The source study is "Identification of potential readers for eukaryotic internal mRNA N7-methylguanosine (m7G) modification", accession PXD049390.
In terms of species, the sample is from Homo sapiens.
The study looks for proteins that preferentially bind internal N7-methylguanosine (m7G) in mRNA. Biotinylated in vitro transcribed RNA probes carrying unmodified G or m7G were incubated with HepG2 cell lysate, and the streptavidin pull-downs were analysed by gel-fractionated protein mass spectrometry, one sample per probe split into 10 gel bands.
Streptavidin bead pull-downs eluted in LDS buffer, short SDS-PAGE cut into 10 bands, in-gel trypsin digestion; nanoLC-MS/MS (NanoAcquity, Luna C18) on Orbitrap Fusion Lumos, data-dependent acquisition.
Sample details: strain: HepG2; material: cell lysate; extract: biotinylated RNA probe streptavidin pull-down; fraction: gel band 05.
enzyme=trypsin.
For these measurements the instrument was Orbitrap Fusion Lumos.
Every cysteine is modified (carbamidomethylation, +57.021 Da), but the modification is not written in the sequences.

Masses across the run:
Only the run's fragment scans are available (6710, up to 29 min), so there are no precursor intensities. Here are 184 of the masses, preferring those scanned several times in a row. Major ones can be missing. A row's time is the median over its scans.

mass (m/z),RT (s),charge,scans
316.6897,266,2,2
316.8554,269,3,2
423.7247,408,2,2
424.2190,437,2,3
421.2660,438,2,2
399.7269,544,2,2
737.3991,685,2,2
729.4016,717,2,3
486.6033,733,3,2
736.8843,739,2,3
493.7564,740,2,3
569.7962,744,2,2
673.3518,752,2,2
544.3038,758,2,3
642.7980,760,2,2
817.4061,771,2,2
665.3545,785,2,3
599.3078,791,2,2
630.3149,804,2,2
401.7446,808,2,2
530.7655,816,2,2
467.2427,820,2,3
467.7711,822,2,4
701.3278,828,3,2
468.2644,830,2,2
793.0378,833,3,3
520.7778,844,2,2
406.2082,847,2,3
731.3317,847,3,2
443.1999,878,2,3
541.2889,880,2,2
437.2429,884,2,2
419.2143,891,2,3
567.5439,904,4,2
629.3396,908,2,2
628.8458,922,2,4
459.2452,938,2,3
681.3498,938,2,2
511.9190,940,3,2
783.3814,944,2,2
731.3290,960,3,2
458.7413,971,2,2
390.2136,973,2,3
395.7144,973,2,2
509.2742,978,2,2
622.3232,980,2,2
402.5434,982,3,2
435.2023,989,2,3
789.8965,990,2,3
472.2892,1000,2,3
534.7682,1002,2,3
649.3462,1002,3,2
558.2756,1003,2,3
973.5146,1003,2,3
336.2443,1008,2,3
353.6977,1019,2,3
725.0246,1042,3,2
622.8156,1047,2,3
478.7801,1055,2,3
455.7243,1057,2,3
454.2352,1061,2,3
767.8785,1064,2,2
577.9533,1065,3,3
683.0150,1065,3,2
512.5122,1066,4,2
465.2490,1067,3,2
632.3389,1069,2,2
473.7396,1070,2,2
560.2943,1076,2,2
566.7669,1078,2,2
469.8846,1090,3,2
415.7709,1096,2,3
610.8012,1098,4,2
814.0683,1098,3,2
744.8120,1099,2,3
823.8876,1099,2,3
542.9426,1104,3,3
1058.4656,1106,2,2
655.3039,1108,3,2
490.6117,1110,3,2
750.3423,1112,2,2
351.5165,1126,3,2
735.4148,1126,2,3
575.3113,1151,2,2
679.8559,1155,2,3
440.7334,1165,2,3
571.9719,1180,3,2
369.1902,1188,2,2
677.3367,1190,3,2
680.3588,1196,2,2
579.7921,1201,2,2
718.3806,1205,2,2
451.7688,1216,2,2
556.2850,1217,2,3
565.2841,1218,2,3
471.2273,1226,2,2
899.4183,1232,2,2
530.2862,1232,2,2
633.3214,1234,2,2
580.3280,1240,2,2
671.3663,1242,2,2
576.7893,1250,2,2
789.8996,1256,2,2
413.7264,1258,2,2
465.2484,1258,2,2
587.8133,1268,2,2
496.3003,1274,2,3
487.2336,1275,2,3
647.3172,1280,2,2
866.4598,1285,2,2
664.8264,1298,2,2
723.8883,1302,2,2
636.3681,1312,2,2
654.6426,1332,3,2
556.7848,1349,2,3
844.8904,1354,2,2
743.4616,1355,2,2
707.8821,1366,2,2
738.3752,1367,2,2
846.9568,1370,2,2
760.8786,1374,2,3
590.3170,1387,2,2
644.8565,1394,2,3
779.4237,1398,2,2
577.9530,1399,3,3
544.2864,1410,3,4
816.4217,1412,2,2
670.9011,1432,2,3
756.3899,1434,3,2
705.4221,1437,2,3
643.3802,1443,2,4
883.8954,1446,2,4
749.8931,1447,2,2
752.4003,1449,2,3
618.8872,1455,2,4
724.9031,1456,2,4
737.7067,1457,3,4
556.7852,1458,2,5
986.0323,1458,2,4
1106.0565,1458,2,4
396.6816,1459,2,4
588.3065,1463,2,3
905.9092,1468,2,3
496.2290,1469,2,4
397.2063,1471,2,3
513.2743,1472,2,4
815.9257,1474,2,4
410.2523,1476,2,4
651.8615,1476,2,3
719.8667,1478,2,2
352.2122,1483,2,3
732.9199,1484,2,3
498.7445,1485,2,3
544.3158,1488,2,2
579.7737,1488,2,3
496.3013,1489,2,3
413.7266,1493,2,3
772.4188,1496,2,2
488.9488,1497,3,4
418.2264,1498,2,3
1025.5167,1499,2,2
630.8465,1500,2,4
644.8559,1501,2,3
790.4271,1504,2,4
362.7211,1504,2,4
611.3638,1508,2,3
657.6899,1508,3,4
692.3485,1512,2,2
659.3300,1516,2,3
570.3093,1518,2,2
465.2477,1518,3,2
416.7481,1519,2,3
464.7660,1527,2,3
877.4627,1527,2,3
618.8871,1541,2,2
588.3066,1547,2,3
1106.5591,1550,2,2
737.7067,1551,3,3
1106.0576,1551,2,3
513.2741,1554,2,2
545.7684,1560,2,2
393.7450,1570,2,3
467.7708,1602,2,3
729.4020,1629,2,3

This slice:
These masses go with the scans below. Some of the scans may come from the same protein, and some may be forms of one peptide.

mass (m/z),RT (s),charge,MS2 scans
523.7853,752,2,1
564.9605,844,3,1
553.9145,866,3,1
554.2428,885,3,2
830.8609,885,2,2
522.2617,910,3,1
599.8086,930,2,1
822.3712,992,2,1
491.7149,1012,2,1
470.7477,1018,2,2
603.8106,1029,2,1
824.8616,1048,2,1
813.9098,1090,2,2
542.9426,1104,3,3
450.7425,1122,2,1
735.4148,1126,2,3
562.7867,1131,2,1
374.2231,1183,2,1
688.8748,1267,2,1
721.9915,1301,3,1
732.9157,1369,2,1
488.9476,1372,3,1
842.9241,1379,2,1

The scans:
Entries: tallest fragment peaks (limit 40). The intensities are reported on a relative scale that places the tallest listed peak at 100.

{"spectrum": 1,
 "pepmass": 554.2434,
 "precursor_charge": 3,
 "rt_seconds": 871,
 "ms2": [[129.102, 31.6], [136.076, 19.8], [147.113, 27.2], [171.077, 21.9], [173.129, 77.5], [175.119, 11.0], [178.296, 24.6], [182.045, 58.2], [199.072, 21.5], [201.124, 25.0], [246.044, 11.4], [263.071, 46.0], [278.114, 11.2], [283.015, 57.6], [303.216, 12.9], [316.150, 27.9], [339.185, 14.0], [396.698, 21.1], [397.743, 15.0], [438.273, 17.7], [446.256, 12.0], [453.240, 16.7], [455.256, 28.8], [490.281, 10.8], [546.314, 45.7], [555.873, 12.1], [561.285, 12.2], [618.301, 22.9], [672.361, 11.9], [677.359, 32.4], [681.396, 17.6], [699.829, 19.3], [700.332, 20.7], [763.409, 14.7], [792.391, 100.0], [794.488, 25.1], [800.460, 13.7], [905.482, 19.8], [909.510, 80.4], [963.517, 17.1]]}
Identified fragments: 175.119 = y1; 303.216 = y2; 677.359 = y6; 339.185 = y6++; 792.391 = y7; 396.698 = y7++; 905.482 = y8; 453.240 = y8++; 561.285 = y10++; 618.301 = y11++; 699.829 = y12++; 263.071 = b2; 199.072 = b2-CH4SO; 136.076 = immonium Y; 700.332 = y12++ 13C
Suggested sequence: DM(+15.99)YNDTLN(+0.98)GSTEKR, near certain, 99%

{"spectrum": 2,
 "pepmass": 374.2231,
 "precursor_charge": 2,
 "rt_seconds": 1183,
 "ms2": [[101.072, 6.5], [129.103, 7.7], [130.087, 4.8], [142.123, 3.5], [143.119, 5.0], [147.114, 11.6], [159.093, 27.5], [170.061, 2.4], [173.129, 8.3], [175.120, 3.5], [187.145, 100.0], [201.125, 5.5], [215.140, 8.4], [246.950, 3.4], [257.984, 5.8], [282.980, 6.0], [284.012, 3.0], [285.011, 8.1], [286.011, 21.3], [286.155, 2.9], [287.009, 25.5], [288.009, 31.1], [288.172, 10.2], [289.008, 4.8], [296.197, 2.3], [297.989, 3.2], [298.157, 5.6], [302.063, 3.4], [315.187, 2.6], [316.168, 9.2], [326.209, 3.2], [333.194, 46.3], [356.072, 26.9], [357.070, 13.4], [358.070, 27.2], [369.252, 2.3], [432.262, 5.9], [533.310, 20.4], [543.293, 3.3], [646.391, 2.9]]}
Identified fragments: none made
Suggested sequence: unassigned

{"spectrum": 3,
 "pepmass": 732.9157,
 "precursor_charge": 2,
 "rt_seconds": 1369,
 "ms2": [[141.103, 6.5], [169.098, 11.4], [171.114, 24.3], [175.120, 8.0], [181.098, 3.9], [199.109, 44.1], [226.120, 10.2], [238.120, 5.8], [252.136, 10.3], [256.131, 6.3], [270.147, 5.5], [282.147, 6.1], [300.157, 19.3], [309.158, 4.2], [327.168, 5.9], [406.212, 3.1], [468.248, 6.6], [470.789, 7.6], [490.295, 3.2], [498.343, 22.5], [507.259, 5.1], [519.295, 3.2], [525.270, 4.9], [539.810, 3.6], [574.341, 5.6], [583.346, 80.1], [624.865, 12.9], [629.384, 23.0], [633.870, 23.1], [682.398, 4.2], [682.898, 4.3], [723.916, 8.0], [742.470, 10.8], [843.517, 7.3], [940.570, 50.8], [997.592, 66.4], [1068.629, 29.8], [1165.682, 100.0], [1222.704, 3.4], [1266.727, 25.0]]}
Identified fragments: 175.120 = y1; 498.343 = y4; 629.384 = y5; 742.470 = y6; 843.517 = y7; 940.570 = y8; 470.789 = y8++; 997.592 = y9; 1068.629 = y10; 1165.682 = y11; 583.346 = y11++; 1266.727 = y12; 633.870 = y12++; 682.398 = y13++; 199.109 = b2; 300.157 = b3; 468.248 = b5; 525.270 = b6; 490.295 = y9-H2O++; 574.341 = y11-H2O++; 624.865 = y12-H2O++; 181.098 = b2-H2O; 282.147 = b3-H2O; 507.259 = b6-H2O; 171.114 = a2; 723.916 = precursor-H2O++; 141.103 = PA-CO internal; 169.098 = PA internal; 226.120 = PAG internal; 238.120 = GPT-H2O internal; 252.136 = TPA-H2O internal; 256.131 = GPT internal; 270.147 = TPA internal; 327.168 = TPAG internal; 682.898 = y13++ 13C
Suggested sequence: TPTPAGPTIMPLIR, near certain, 99%

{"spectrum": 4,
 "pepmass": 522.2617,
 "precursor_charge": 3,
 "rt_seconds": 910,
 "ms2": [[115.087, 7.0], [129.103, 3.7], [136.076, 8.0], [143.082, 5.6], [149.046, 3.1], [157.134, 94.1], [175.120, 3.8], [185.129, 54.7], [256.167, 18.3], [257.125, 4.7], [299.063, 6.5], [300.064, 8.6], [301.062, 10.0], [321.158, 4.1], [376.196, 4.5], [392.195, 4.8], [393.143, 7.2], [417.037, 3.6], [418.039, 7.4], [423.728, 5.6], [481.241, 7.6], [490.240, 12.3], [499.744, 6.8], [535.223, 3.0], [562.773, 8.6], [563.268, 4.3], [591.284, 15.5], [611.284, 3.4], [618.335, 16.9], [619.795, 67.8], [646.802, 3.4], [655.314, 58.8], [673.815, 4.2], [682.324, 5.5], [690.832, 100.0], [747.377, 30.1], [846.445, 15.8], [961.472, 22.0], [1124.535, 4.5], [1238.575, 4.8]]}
Identified fragments: 175.120 = y1; 376.196 = y3; 490.240 = y4; 618.335 = y5; 747.377 = y6; 846.445 = y7; 423.728 = y7++; 961.472 = y8; 481.241 = y8++; 1124.535 = y9; 562.773 = y9++; 591.284 = y10++; 1238.575 = y11; 619.795 = y11++; 655.314 = y12++; 690.832 = y13++; 185.129 = b2; 256.167 = b3; 611.284 = y11-NH3++; 646.802 = y12-NH3++; 682.324 = y13-NH3++; 157.134 = a2; 115.087 = AA-CO internal; 143.082 = AA internal; 257.125 = AAGG internal; 393.143 = GGYD internal; 136.076 = immonium Y
Suggested sequence: ALAAGGYDVEKNNSR, near certain, 99%

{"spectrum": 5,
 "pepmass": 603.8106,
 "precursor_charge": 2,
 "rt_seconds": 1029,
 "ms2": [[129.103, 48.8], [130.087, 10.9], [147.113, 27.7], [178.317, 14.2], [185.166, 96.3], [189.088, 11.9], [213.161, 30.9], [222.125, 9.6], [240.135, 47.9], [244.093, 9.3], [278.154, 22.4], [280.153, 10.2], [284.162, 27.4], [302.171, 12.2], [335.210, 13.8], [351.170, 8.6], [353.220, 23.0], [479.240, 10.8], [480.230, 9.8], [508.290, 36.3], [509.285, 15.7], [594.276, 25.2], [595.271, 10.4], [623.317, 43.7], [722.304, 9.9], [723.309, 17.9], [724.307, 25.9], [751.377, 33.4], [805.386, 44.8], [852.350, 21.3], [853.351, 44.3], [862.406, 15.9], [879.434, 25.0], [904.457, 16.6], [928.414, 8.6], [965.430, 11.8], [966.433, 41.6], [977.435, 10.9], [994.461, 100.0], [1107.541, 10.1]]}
Identified fragments: none made
Suggested sequence: unidentified

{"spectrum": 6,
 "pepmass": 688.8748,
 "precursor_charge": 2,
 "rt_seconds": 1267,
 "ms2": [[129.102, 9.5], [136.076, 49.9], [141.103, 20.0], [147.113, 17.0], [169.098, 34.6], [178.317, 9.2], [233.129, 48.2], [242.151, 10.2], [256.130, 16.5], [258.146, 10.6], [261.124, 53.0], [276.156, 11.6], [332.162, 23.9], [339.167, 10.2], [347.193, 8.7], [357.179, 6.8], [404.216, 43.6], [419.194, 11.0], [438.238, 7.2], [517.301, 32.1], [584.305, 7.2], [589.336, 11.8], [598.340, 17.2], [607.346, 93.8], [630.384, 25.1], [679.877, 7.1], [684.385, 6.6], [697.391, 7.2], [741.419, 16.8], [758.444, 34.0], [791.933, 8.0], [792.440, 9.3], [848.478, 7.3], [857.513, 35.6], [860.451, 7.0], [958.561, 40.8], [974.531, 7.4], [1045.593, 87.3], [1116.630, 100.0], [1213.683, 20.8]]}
Identified fragments: 147.113 = y1; 276.156 = y2; 347.193 = y3; 404.216 = y4; 517.301 = y5; 630.384 = y6; 758.444 = y7; 857.513 = y8; 958.561 = y9; 1045.593 = y10; 1116.630 = y11; 1213.683 = y12; 607.346 = y12++; 261.124 = b2; 332.162 = b3; 419.194 = b4; 860.451 = b8; 129.102 = y1-H2O; 258.146 = y2-H2O; 741.419 = y7-NH3; 598.340 = y12-H2O++; 233.129 = a2; 679.877 = precursor-H2O++; 141.103 = PA-CO internal; 169.098 = PA internal; 242.151 = QI internal; 256.130 = PAS internal; 357.179 = PAST internal; 584.305 = PASTVQ internal; 136.076 = immonium Y
Suggested sequence: YPASTVQILGAEK, near certain, 99%

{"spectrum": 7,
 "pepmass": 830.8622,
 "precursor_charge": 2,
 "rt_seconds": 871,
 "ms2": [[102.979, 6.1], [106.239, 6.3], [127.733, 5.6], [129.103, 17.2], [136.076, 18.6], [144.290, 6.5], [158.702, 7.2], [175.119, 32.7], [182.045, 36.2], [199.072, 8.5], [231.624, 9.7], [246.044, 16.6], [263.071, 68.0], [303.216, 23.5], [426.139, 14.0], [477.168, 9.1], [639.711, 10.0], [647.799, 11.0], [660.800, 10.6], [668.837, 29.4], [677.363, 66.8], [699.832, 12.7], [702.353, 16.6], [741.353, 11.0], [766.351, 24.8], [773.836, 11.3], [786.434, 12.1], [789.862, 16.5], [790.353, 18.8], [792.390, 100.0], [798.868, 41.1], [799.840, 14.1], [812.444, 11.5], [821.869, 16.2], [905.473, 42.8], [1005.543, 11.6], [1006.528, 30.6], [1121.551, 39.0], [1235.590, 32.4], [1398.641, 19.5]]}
Same neutral mass as scan 1, in a different charge state and at about the same time. Recurring here: that scan's b2, y1, y2, y6, y7, y8 and y12++.
Identified fragments: 175.119 = y1; 303.216 = y2; 677.363 = y6; 792.390 = y7; 905.473 = y8; 1006.528 = y9; 1121.551 = y10; 1235.590 = y11; 1398.641 = y12; 699.832 = y12++; 263.071 = b2; 426.139 = b3; 199.072 = b2-CH4SO; 798.868 = precursor-CH4SO++; 821.869 = precursor-H2O++; 136.076 = immonium Y
Suggested sequence: DM(+15.99)YNDTLN(+0.98)GSTEKR, near certain, 99%

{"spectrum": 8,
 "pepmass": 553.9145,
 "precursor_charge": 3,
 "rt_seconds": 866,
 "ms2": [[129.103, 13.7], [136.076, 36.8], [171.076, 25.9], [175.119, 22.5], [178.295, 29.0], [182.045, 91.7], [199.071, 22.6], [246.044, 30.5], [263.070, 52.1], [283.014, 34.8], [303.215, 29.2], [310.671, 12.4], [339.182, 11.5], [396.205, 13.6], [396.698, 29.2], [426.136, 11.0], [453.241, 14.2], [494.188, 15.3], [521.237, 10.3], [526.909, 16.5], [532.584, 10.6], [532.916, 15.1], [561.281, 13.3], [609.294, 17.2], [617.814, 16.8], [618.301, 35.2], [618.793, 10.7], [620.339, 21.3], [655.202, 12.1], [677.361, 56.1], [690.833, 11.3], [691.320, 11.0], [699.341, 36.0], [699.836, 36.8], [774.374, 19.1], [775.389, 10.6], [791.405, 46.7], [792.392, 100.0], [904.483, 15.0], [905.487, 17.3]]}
Compared with scan 1, the neutral mass is about 0.99 Da lighter. The peaks in common include scan 1's b2, y1, y2, y6 and y6++. Shifted by that mass, divided by the ion's charge: that scan's y7 to 791.405, y7++ to 396.205, y8 to 904.483, y11++ to 617.814, y12++ to 699.341.
Identified fragments: 175.119 = y1; 303.215 = y2; 620.339 = y5; 310.671 = y5++; 677.361 = y6; 339.182 = y6++; 791.405 = y7; 396.205 = y7++; 904.483 = y8; 617.814 = y11++; 699.341 = y12++; 263.070 = b2; 426.136 = b3; 655.202 = b5; 774.374 = y7-NH3; 609.294 = y11-NH3++; 690.833 = y12-NH3++; 199.071 = b2-CH4SO; 532.584 = precursor-CH4SO+++; 494.188 = YNDT internal; 136.076 = immonium Y; 532.916 = precursor-CH4SO+++ 13C; 699.836 = y12++ 13C
Suggested sequence: DM(+15.99)YNDTLNGSTEKR, near certain, 99%

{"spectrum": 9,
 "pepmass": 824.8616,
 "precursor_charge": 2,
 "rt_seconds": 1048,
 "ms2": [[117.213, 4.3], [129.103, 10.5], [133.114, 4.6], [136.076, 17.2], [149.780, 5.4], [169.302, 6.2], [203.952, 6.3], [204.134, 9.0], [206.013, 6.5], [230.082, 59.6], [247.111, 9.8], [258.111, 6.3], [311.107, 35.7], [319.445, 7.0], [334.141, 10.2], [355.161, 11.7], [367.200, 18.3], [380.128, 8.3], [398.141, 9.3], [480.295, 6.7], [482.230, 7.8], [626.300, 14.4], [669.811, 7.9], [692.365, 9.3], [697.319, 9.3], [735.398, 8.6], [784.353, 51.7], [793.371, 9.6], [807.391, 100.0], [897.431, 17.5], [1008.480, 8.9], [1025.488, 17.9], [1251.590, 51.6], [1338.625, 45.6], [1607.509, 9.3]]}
Identified fragments: 204.134 = y2; 367.200 = y3; 482.230 = y4; 697.319 = y6; 784.353 = y7; 897.431 = y8; 1025.488 = y9; 1251.590 = y11; 626.300 = y11++; 1338.625 = y12; 669.811 = y12++; 311.107 = b2; 398.141 = b3; 129.103 = y1-H2O; 1008.480 = y9-NH3; 247.111 = b2-CH4SO; 334.141 = b3-CH4SO; 380.128 = b3-H2O; 258.111 = EQ internal; 355.161 = PEQ internal; 136.076 = immonium Y
Suggested sequence: YM(+15.99)SPEQISSQDYGK, near certain, 99%

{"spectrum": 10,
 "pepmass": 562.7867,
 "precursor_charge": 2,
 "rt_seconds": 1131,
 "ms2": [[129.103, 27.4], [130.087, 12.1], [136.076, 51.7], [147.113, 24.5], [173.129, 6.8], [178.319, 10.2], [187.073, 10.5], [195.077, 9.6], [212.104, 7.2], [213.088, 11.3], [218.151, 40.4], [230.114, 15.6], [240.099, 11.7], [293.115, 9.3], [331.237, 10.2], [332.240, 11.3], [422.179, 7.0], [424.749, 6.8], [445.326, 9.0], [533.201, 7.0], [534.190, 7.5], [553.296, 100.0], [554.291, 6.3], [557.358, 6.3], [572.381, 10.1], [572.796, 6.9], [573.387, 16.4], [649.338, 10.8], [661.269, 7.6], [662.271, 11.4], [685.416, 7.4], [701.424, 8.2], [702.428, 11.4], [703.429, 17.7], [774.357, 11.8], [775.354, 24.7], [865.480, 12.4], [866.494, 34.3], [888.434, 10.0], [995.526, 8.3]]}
Identified fragments: none made
Suggested sequence: not identified

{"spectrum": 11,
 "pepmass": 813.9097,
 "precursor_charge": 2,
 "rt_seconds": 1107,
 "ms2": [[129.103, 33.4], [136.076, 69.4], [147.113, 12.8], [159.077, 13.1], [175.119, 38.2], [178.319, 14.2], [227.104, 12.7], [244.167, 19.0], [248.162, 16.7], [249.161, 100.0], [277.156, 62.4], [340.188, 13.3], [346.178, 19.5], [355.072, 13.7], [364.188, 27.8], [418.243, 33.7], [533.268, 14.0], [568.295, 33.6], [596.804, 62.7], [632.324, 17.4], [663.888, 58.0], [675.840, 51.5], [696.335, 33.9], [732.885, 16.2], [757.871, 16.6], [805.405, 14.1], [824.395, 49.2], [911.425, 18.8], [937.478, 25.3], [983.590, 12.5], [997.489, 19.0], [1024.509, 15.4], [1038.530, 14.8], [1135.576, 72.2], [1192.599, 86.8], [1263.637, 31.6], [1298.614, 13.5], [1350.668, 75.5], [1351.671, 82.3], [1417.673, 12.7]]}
Identified fragments: 175.119 = y1; 418.243 = y3; 533.268 = y4; 696.335 = y5; 824.395 = y6; 937.478 = y7; 1038.530 = y8; 1135.576 = y9; 568.295 = y9++; 1192.599 = y10; 596.804 = y10++; 1263.637 = y11; 632.324 = y11++; 1350.668 = y12; 675.840 = y12++; 277.156 = b2; 364.188 = b3; 346.178 = b3-H2O; 249.161 = a2; 805.405 = precursor-NH3++; 159.077 = SA internal; 136.076 = immonium Y; 1351.671 = y12 13C
Suggested sequence: YLSAGPTLQYDKDR, near certain, 99%

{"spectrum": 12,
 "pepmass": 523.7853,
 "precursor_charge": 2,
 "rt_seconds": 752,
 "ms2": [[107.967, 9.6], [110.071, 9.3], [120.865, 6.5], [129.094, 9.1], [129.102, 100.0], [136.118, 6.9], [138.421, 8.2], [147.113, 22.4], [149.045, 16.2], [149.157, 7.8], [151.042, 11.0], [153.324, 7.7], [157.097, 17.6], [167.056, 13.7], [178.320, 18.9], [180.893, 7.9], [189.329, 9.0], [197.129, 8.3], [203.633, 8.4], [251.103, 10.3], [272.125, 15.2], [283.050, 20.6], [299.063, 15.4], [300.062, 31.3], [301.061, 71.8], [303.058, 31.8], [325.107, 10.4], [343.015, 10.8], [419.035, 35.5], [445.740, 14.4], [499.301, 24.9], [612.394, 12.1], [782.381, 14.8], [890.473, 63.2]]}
Identified fragments: 147.113 = y1; 499.301 = y4; 890.473 = y7; 445.740 = y7++; 157.097 = b2; 272.125 = b3; 129.102 = a2; 110.071 = immonium H
Suggested sequence: GVDYIHSKK, near certain, 99%

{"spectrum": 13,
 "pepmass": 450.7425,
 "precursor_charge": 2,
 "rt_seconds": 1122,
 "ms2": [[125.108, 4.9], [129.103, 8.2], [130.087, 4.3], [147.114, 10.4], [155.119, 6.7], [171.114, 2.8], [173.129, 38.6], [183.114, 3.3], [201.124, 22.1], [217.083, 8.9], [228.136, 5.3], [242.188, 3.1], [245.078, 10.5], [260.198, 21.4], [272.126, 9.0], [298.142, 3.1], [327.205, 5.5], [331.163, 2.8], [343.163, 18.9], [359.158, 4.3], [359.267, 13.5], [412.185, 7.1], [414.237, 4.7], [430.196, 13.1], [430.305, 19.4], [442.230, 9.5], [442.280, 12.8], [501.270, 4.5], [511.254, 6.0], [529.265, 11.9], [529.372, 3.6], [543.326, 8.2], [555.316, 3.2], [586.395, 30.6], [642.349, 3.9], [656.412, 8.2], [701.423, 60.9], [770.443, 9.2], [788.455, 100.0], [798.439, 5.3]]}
Identified fragments: 442.280 = y4; 543.326 = y5; 656.412 = y6; 245.078 = b2; 217.083 = a2; 442.230 = precursor-NH3++
Suggested sequence: DELTPLGR, likely, 65%

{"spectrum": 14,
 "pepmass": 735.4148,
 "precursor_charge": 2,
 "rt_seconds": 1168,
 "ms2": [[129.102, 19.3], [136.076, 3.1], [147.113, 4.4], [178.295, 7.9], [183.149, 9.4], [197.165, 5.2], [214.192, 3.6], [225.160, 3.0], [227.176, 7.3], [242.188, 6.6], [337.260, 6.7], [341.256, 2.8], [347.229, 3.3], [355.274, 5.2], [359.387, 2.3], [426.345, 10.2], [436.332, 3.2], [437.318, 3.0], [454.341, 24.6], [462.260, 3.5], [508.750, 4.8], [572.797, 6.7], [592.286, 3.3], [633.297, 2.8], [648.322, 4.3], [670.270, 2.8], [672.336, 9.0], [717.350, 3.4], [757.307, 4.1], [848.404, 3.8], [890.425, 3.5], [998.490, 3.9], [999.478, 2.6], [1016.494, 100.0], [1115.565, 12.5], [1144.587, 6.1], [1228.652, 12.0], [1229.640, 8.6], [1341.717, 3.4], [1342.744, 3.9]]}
Identified fragments: 147.113 = y1; 347.229 = y3; 462.260 = y4; 648.322 = y6; 848.404 = y8; 1016.494 = y10; 508.750 = y10++; 1115.565 = y11; 1228.652 = y12; 242.188 = b2; 355.274 = b3; 454.341 = b4; 129.102 = y1-H2O; 998.490 = y10-H2O; 999.478 = y10-NH3; 225.160 = b2-NH3; 337.260 = b3-H2O; 436.332 = b4-H2O; 437.318 = b4-NH3; 214.192 = a2; 426.345 = a4; 227.176 = LL internal
Suggested sequence: KLLVPAAEGEDSLK, near certain, 99%

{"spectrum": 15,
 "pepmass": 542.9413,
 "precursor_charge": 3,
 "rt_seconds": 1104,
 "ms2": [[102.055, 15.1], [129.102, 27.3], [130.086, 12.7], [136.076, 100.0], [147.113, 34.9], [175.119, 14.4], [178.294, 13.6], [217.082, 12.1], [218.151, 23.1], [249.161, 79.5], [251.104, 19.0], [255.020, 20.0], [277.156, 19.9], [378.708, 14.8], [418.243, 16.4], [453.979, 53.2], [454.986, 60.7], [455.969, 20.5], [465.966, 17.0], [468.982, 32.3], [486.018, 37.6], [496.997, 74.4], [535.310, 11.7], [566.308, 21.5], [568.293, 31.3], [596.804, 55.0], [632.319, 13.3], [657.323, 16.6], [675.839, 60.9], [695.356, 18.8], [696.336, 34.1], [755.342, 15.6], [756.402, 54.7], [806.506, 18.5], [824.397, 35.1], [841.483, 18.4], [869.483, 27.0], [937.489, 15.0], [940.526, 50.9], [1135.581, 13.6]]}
Same neutral mass as scan 11, in a different charge state and at about the same time. Recurring here: that scan's y3, y5, y6, y9, y9++, y10++, y11++ and y12++.
Identified fragments: 175.119 = y1; 418.243 = y3; 696.336 = y5; 824.397 = y6; 1135.581 = y9; 568.293 = y9++; 596.804 = y10++; 632.319 = y11++; 675.839 = y12++; 277.156 = b2; 249.161 = a2; 136.076 = immonium Y
Suggested sequence: YLSAGPTLQYDKDR, near certain, 99%

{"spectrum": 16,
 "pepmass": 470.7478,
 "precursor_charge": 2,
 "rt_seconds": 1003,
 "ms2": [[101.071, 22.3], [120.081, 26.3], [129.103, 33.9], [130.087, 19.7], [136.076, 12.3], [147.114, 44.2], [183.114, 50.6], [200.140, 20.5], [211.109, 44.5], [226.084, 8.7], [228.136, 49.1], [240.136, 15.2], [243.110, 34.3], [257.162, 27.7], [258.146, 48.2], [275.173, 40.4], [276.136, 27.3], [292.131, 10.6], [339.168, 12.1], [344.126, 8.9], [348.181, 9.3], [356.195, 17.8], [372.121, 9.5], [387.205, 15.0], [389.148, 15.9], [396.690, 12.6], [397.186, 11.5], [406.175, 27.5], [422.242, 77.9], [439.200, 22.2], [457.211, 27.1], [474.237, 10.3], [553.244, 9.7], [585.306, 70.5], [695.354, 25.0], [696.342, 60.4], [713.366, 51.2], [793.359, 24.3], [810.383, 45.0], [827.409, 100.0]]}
Identified fragments: 147.114 = y1; 275.173 = y2; 422.242 = y3; 585.306 = y4; 713.366 = y5; 827.409 = y6; 228.136 = b2; 356.195 = b3; 129.103 = y1-H2O; 130.087 = y1-NH3; 257.162 = y2-H2O; 258.146 = y2-NH3; 696.342 = y5-NH3; 810.383 = y6-NH3; 211.109 = b2-NH3; 339.168 = b3-NH3; 200.140 = a2; 243.110 = NQ internal; 276.136 = FQ internal; 292.131 = QY internal; 406.175 = NQY internal; 439.200 = QYF internal; 553.244 = NQYF internal; 101.071 = immonium Q; 120.081 = immonium F; 136.076 = immonium Y
Suggested sequence: LNQYFQK, near certain, 99%

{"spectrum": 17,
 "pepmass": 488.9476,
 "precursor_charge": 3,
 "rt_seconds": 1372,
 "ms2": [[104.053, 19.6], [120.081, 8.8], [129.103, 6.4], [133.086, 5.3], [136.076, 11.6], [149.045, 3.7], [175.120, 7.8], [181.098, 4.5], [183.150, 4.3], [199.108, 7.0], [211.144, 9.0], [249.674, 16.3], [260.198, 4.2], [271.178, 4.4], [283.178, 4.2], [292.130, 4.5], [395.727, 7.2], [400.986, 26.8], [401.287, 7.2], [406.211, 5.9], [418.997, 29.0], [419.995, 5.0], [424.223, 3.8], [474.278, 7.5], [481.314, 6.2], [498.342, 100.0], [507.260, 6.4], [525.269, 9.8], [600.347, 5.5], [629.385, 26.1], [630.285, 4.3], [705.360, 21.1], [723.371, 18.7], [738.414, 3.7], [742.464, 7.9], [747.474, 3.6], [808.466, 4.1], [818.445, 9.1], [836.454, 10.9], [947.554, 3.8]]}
Same neutral mass as scan 3, at another charge and at about the same time. Recurring here: scan 3's b2, b6, y1, y4, y5 and y6.
Identified fragments: 175.120 = y1; 401.287 = y3; 498.342 = y4; 249.674 = y4++; 629.385 = y5; 742.464 = y6; 199.108 = b2; 525.269 = b6; 723.371 = b8; 836.454 = b9; 271.178 = y2-NH3; 481.314 = y4-NH3; 181.098 = b2-H2O; 507.260 = b6-H2O; 705.360 = b8-H2O; 818.445 = b9-H2O; 183.150 = PL-CO internal; 211.144 = PL internal; 424.223 = PTPAG internal; 104.053 = immonium M
Suggested sequence: TPTPAGPTIMPLIR, near certain, 99%

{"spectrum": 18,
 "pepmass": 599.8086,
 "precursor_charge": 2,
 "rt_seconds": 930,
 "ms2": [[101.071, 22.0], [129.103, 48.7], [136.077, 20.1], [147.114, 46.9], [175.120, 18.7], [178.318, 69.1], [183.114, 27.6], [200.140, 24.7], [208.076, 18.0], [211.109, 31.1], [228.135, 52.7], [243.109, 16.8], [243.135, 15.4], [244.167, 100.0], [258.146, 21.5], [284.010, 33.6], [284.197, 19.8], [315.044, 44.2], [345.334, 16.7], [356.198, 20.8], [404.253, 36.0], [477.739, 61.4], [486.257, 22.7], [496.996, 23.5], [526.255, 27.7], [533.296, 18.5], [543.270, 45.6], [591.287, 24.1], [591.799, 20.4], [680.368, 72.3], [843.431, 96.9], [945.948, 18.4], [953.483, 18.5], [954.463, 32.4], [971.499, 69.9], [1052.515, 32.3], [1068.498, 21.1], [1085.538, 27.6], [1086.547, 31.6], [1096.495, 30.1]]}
Relative to scan 16, this peptide measures about 258.12 Da heavier. The peaks in common include scan 16's b2, b3 and y1. Shifted by that mass: that scan's y2 to 533.296 (y4 here), y3 to 680.368 (y5 here), y4 to 843.431 (y6 here), y5 to 971.499 (y7 here), y6 to 1085.538 (y8 here).
Identified fragments: 147.114 = y1; 404.253 = y3; 533.296 = y4; 680.368 = y5; 843.431 = y6; 971.499 = y7; 1085.538 = y8; 543.270 = y8++; 228.135 = b2; 356.198 = b3; 1052.515 = b8; 129.103 = y1-H2O; 258.146 = y2-H2O; 953.483 = y7-H2O; 954.463 = y7-NH3; 477.739 = y7-NH3++; 1068.498 = y8-NH3; 211.109 = b2-NH3; 200.140 = a2; 243.109 = NQ internal; 101.071 = immonium Q; 136.077 = immonium Y; 1086.547 = y8 13C
Suggested sequence: LNQYFQ(+0.98)KEK, near certain, 99%

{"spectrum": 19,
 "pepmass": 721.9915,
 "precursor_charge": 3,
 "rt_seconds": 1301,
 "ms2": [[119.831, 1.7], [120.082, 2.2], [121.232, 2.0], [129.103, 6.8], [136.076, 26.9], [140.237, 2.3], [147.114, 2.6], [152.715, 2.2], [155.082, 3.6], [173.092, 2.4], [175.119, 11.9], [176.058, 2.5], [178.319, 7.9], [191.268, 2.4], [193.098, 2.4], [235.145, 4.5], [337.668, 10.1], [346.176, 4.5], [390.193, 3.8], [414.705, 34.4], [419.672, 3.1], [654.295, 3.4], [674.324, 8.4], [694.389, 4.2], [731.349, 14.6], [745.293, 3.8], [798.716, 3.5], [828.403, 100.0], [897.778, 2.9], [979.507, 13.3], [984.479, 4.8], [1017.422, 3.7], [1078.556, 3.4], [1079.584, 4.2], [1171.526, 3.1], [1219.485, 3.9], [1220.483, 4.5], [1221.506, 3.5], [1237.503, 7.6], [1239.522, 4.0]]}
Identified fragments: 175.119 = y1; 674.324 = y5; 337.668 = y5++; 731.349 = y6; 828.403 = y7; 414.705 = y7++; 745.293 = b7; 1017.422 = b11; 1237.503 = b13; 1219.485 = b13-H2O; 1220.483 = b13-NH3; 173.092 = a2; 155.082 = PG internal; 136.076 = immonium Y
Suggested sequence: AENN(+0.98)SEVGASGYGVPGPTWDR, toss-up, 45%; alternatively AEN(+0.98)NSEVGASGYGVPGPTWDR, toss-up, 40%
Same sequence; the site is what is uncertain.

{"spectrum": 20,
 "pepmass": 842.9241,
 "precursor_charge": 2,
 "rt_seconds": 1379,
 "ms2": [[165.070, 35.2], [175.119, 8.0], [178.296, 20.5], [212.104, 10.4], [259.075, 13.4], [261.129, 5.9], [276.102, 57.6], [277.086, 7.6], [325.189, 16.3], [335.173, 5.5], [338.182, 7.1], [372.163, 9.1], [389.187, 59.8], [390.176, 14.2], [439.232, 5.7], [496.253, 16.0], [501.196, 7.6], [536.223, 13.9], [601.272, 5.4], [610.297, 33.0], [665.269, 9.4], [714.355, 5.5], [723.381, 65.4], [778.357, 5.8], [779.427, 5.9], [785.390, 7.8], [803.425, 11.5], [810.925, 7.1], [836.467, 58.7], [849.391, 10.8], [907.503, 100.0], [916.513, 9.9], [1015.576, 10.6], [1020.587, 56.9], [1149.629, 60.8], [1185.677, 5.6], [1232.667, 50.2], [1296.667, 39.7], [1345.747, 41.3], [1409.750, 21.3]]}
Identified fragments: 175.119 = y1; 338.182 = y2; 439.232 = y3; 496.253 = y4; 610.297 = y5; 723.381 = y6; 836.467 = y7; 907.503 = y8; 1020.587 = y9; 1149.629 = y10; 1296.667 = y11; 1409.750 = y12; 276.102 = b2; 389.187 = b3; 536.223 = b4; 665.269 = b5; 778.357 = b6; 849.391 = b7; 1232.667 = y11-CH4SO; 1345.747 = y12-CH4SO; 212.104 = b2-CH4SO; 259.075 = b2-NH3; 325.189 = b3-CH4SO; 372.163 = b3-NH3; 714.355 = b6-CH4SO; 785.390 = b7-CH4SO; 810.925 = precursor-CH4SO++; 261.129 = LM(+15.99) internal; 277.086 = M(+15.99)E internal
Suggested sequence: M(+15.99)QLM(+15.99)ELAILNGTYR, near certain, 99%

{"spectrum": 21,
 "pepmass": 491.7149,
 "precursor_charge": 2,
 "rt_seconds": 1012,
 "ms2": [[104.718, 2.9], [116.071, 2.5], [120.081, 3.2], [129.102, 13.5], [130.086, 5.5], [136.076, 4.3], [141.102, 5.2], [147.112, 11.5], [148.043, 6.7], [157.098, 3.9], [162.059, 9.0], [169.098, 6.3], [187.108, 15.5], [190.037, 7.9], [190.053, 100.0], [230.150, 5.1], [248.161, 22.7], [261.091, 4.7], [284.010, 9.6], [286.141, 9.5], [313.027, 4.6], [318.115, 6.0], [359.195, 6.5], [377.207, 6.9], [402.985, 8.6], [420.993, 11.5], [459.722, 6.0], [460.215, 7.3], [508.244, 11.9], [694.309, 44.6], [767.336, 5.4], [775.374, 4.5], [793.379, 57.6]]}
Identified fragments: 147.112 = y1; 248.161 = y2; 377.207 = y3; 508.244 = y4; 694.309 = y6; 793.379 = y7; 190.053 = b1; 129.102 = y1-H2O; 130.086 = y1-NH3; 230.150 = y2-H2O; 359.195 = y3-H2O; 775.374 = y7-H2O; 162.059 = a1; 157.098 = VG internal; 261.091 = EM internal; 286.141 = VGE internal; 318.115 = GEM internal
Suggested sequence: (+42.01)-M(+15.99)VGEMETK, near certain, 99%

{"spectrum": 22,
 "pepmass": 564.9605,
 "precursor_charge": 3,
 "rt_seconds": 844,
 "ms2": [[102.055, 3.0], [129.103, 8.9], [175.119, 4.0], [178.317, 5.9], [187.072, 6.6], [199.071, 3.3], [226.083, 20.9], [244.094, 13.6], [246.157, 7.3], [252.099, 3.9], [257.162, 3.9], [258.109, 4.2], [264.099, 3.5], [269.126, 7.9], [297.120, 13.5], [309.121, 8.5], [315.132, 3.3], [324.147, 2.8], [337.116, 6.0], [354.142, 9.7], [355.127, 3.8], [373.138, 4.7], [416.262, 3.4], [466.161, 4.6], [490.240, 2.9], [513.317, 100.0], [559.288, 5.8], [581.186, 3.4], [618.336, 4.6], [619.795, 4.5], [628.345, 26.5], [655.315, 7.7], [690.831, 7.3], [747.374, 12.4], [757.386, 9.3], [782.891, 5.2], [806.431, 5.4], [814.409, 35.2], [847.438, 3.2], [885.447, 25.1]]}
Relative to scan 4, the neutral mass is about 128.10 Da heavier. The peaks in common include that scan's y1, y4, y5, y6, y11++, y12++ and y13++.
Identified fragments: 175.119 = y1; 490.240 = y4; 618.336 = y5; 747.374 = y6; 619.795 = y11++; 655.315 = y12++; 690.831 = y13++; 782.891 = y15++; 847.438 = b9; 559.288 = precursor-NH3+++; 102.055 = immonium E
Suggested sequence: KALAAGGYDVEKNNSR, very likely, 90%
Further peaks fit a co-eluting peptide: ENAGEDPGLAR/2 at m/z 564.77, with 244.094 = b2; 246.157 = y2; 315.132 = b3; 416.262 = y4; 513.317 = y5; 628.345 = y6; 757.386 = y7; 814.409 = y8; 885.447 = y9

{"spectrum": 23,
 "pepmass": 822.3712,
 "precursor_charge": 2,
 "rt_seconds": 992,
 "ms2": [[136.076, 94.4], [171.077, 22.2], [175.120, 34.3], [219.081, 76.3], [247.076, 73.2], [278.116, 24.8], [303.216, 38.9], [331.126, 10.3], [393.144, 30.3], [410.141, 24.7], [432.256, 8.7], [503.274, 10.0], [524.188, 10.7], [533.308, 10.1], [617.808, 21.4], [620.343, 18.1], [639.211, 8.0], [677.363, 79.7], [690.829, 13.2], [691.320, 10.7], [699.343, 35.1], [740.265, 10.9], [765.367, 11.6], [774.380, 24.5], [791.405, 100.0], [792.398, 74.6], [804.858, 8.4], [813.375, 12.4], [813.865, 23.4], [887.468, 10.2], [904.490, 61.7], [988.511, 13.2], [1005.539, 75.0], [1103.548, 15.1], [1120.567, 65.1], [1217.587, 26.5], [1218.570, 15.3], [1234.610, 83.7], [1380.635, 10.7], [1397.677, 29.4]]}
Against scan 8, the neutral mass is about 15.99 Da lighter. The peaks in common include scan 8's y1, y2, y5, y6, y7, y8, y11++ and y12++. Moved by the same mass: scan 8's b2 to 247.076, b3 to 410.141, b5 to 639.211.
Identified fragments: 175.120 = y1; 303.216 = y2; 432.256 = y3; 533.308 = y4; 620.343 = y5; 677.363 = y6; 791.405 = y7; 904.490 = y8; 1005.539 = y9; 503.274 = y9++; 1120.567 = y10; 1234.610 = y11; 617.808 = y11++; 1397.677 = y12; 699.343 = y12++; 247.076 = b2; 410.141 = b3; 524.188 = b4; 639.211 = b5; 740.265 = b6; 774.380 = y7-NH3; 887.468 = y8-NH3; 988.511 = y9-NH3; 1103.548 = y10-NH3; 1217.587 = y11-NH3; 690.829 = y12-NH3++; 219.081 = a2; 813.375 = precursor-H2O++; 813.865 = precursor-NH3++; 278.116 = YN internal; 331.126 = NDT internal; 393.144 = YND internal; 136.076 = immonium Y
Suggested sequence: DMYNDTLNGSTEKR, near certain, 99%

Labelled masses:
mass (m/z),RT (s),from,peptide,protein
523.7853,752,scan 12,GVDYIHSKK,EIF2AK2
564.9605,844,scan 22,KALAAGGYDVEKNNSR,H1-5
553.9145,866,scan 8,DM(+15.99)YNDTLNGSTEKR,QKI
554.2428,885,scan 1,DM(+15.99)YNDTLN(+0.98)GSTEKR,QKI
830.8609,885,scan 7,DM(+15.99)YNDTLN(+0.98)GSTEKR,QKI
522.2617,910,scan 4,ALAAGGYDVEKNNSR,H1-5
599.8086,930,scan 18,LNQYFQ(+0.98)KEK,DHX9
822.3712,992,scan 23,DMYNDTLNGSTEKR,QKI
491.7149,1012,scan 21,(+42.01)-M(+15.99)VGEMETK,QKI
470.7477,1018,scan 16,LNQYFQK,DHX9
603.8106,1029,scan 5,unlabelled,-
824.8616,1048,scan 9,YM(+15.99)SPEQISSQDYGK,EIF2AK2
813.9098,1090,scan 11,YLSAGPTLQYDKDR,VANGL1
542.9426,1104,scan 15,YLSAGPTLQYDKDR,VANGL1
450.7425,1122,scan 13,DELTPLGR (uncertain),"DHX9, if the peptide is right"
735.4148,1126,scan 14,KLLVPAAEGEDSLK,QKI
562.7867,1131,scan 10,unlabelled,-
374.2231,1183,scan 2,unlabelled,-
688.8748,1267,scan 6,YPASTVQILGAEK,NOP56
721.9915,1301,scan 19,AENN(+0.98)SEVGASGYGVPGPTWDR (site uncertain),DHX9
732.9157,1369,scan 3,TPTPAGPTIMPLIR,QKI
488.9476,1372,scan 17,TPTPAGPTIMPLIR,QKI
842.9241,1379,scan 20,M(+15.99)QLM(+15.99)ELAILNGTYR,QKI

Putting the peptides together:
- Scans 1, 3, 7, 8, 14, 17, 20, 21 and 23: 5 peptides of KH domain-containing RNA-binding protein QKI (QKI, Q96PU8). These scans cover residues 1-8, 55-68, 177-190, 192-205 and 243-256 of its 341 residues.
- Scans 4 and 22: 2 peptides of Histone H1.5 (H1-5, P16401). These scans cover residues 67-82 of its 226 residues.
- Scans 9 and 12: 2 peptides of Interferon-induced, double-stranded RNA-activated protein kinase (EIF2AK2, P19525). These scans cover residues 401-409 and 454-467 of its 551 residues.
- Scans 16, 18 and 19: 3 peptides of ATP-dependent RNA helicase A (DHX9, Q08211). These scans cover residues 121-141 and 185-193 of its 1270 residues. Scan 13 may belong here too.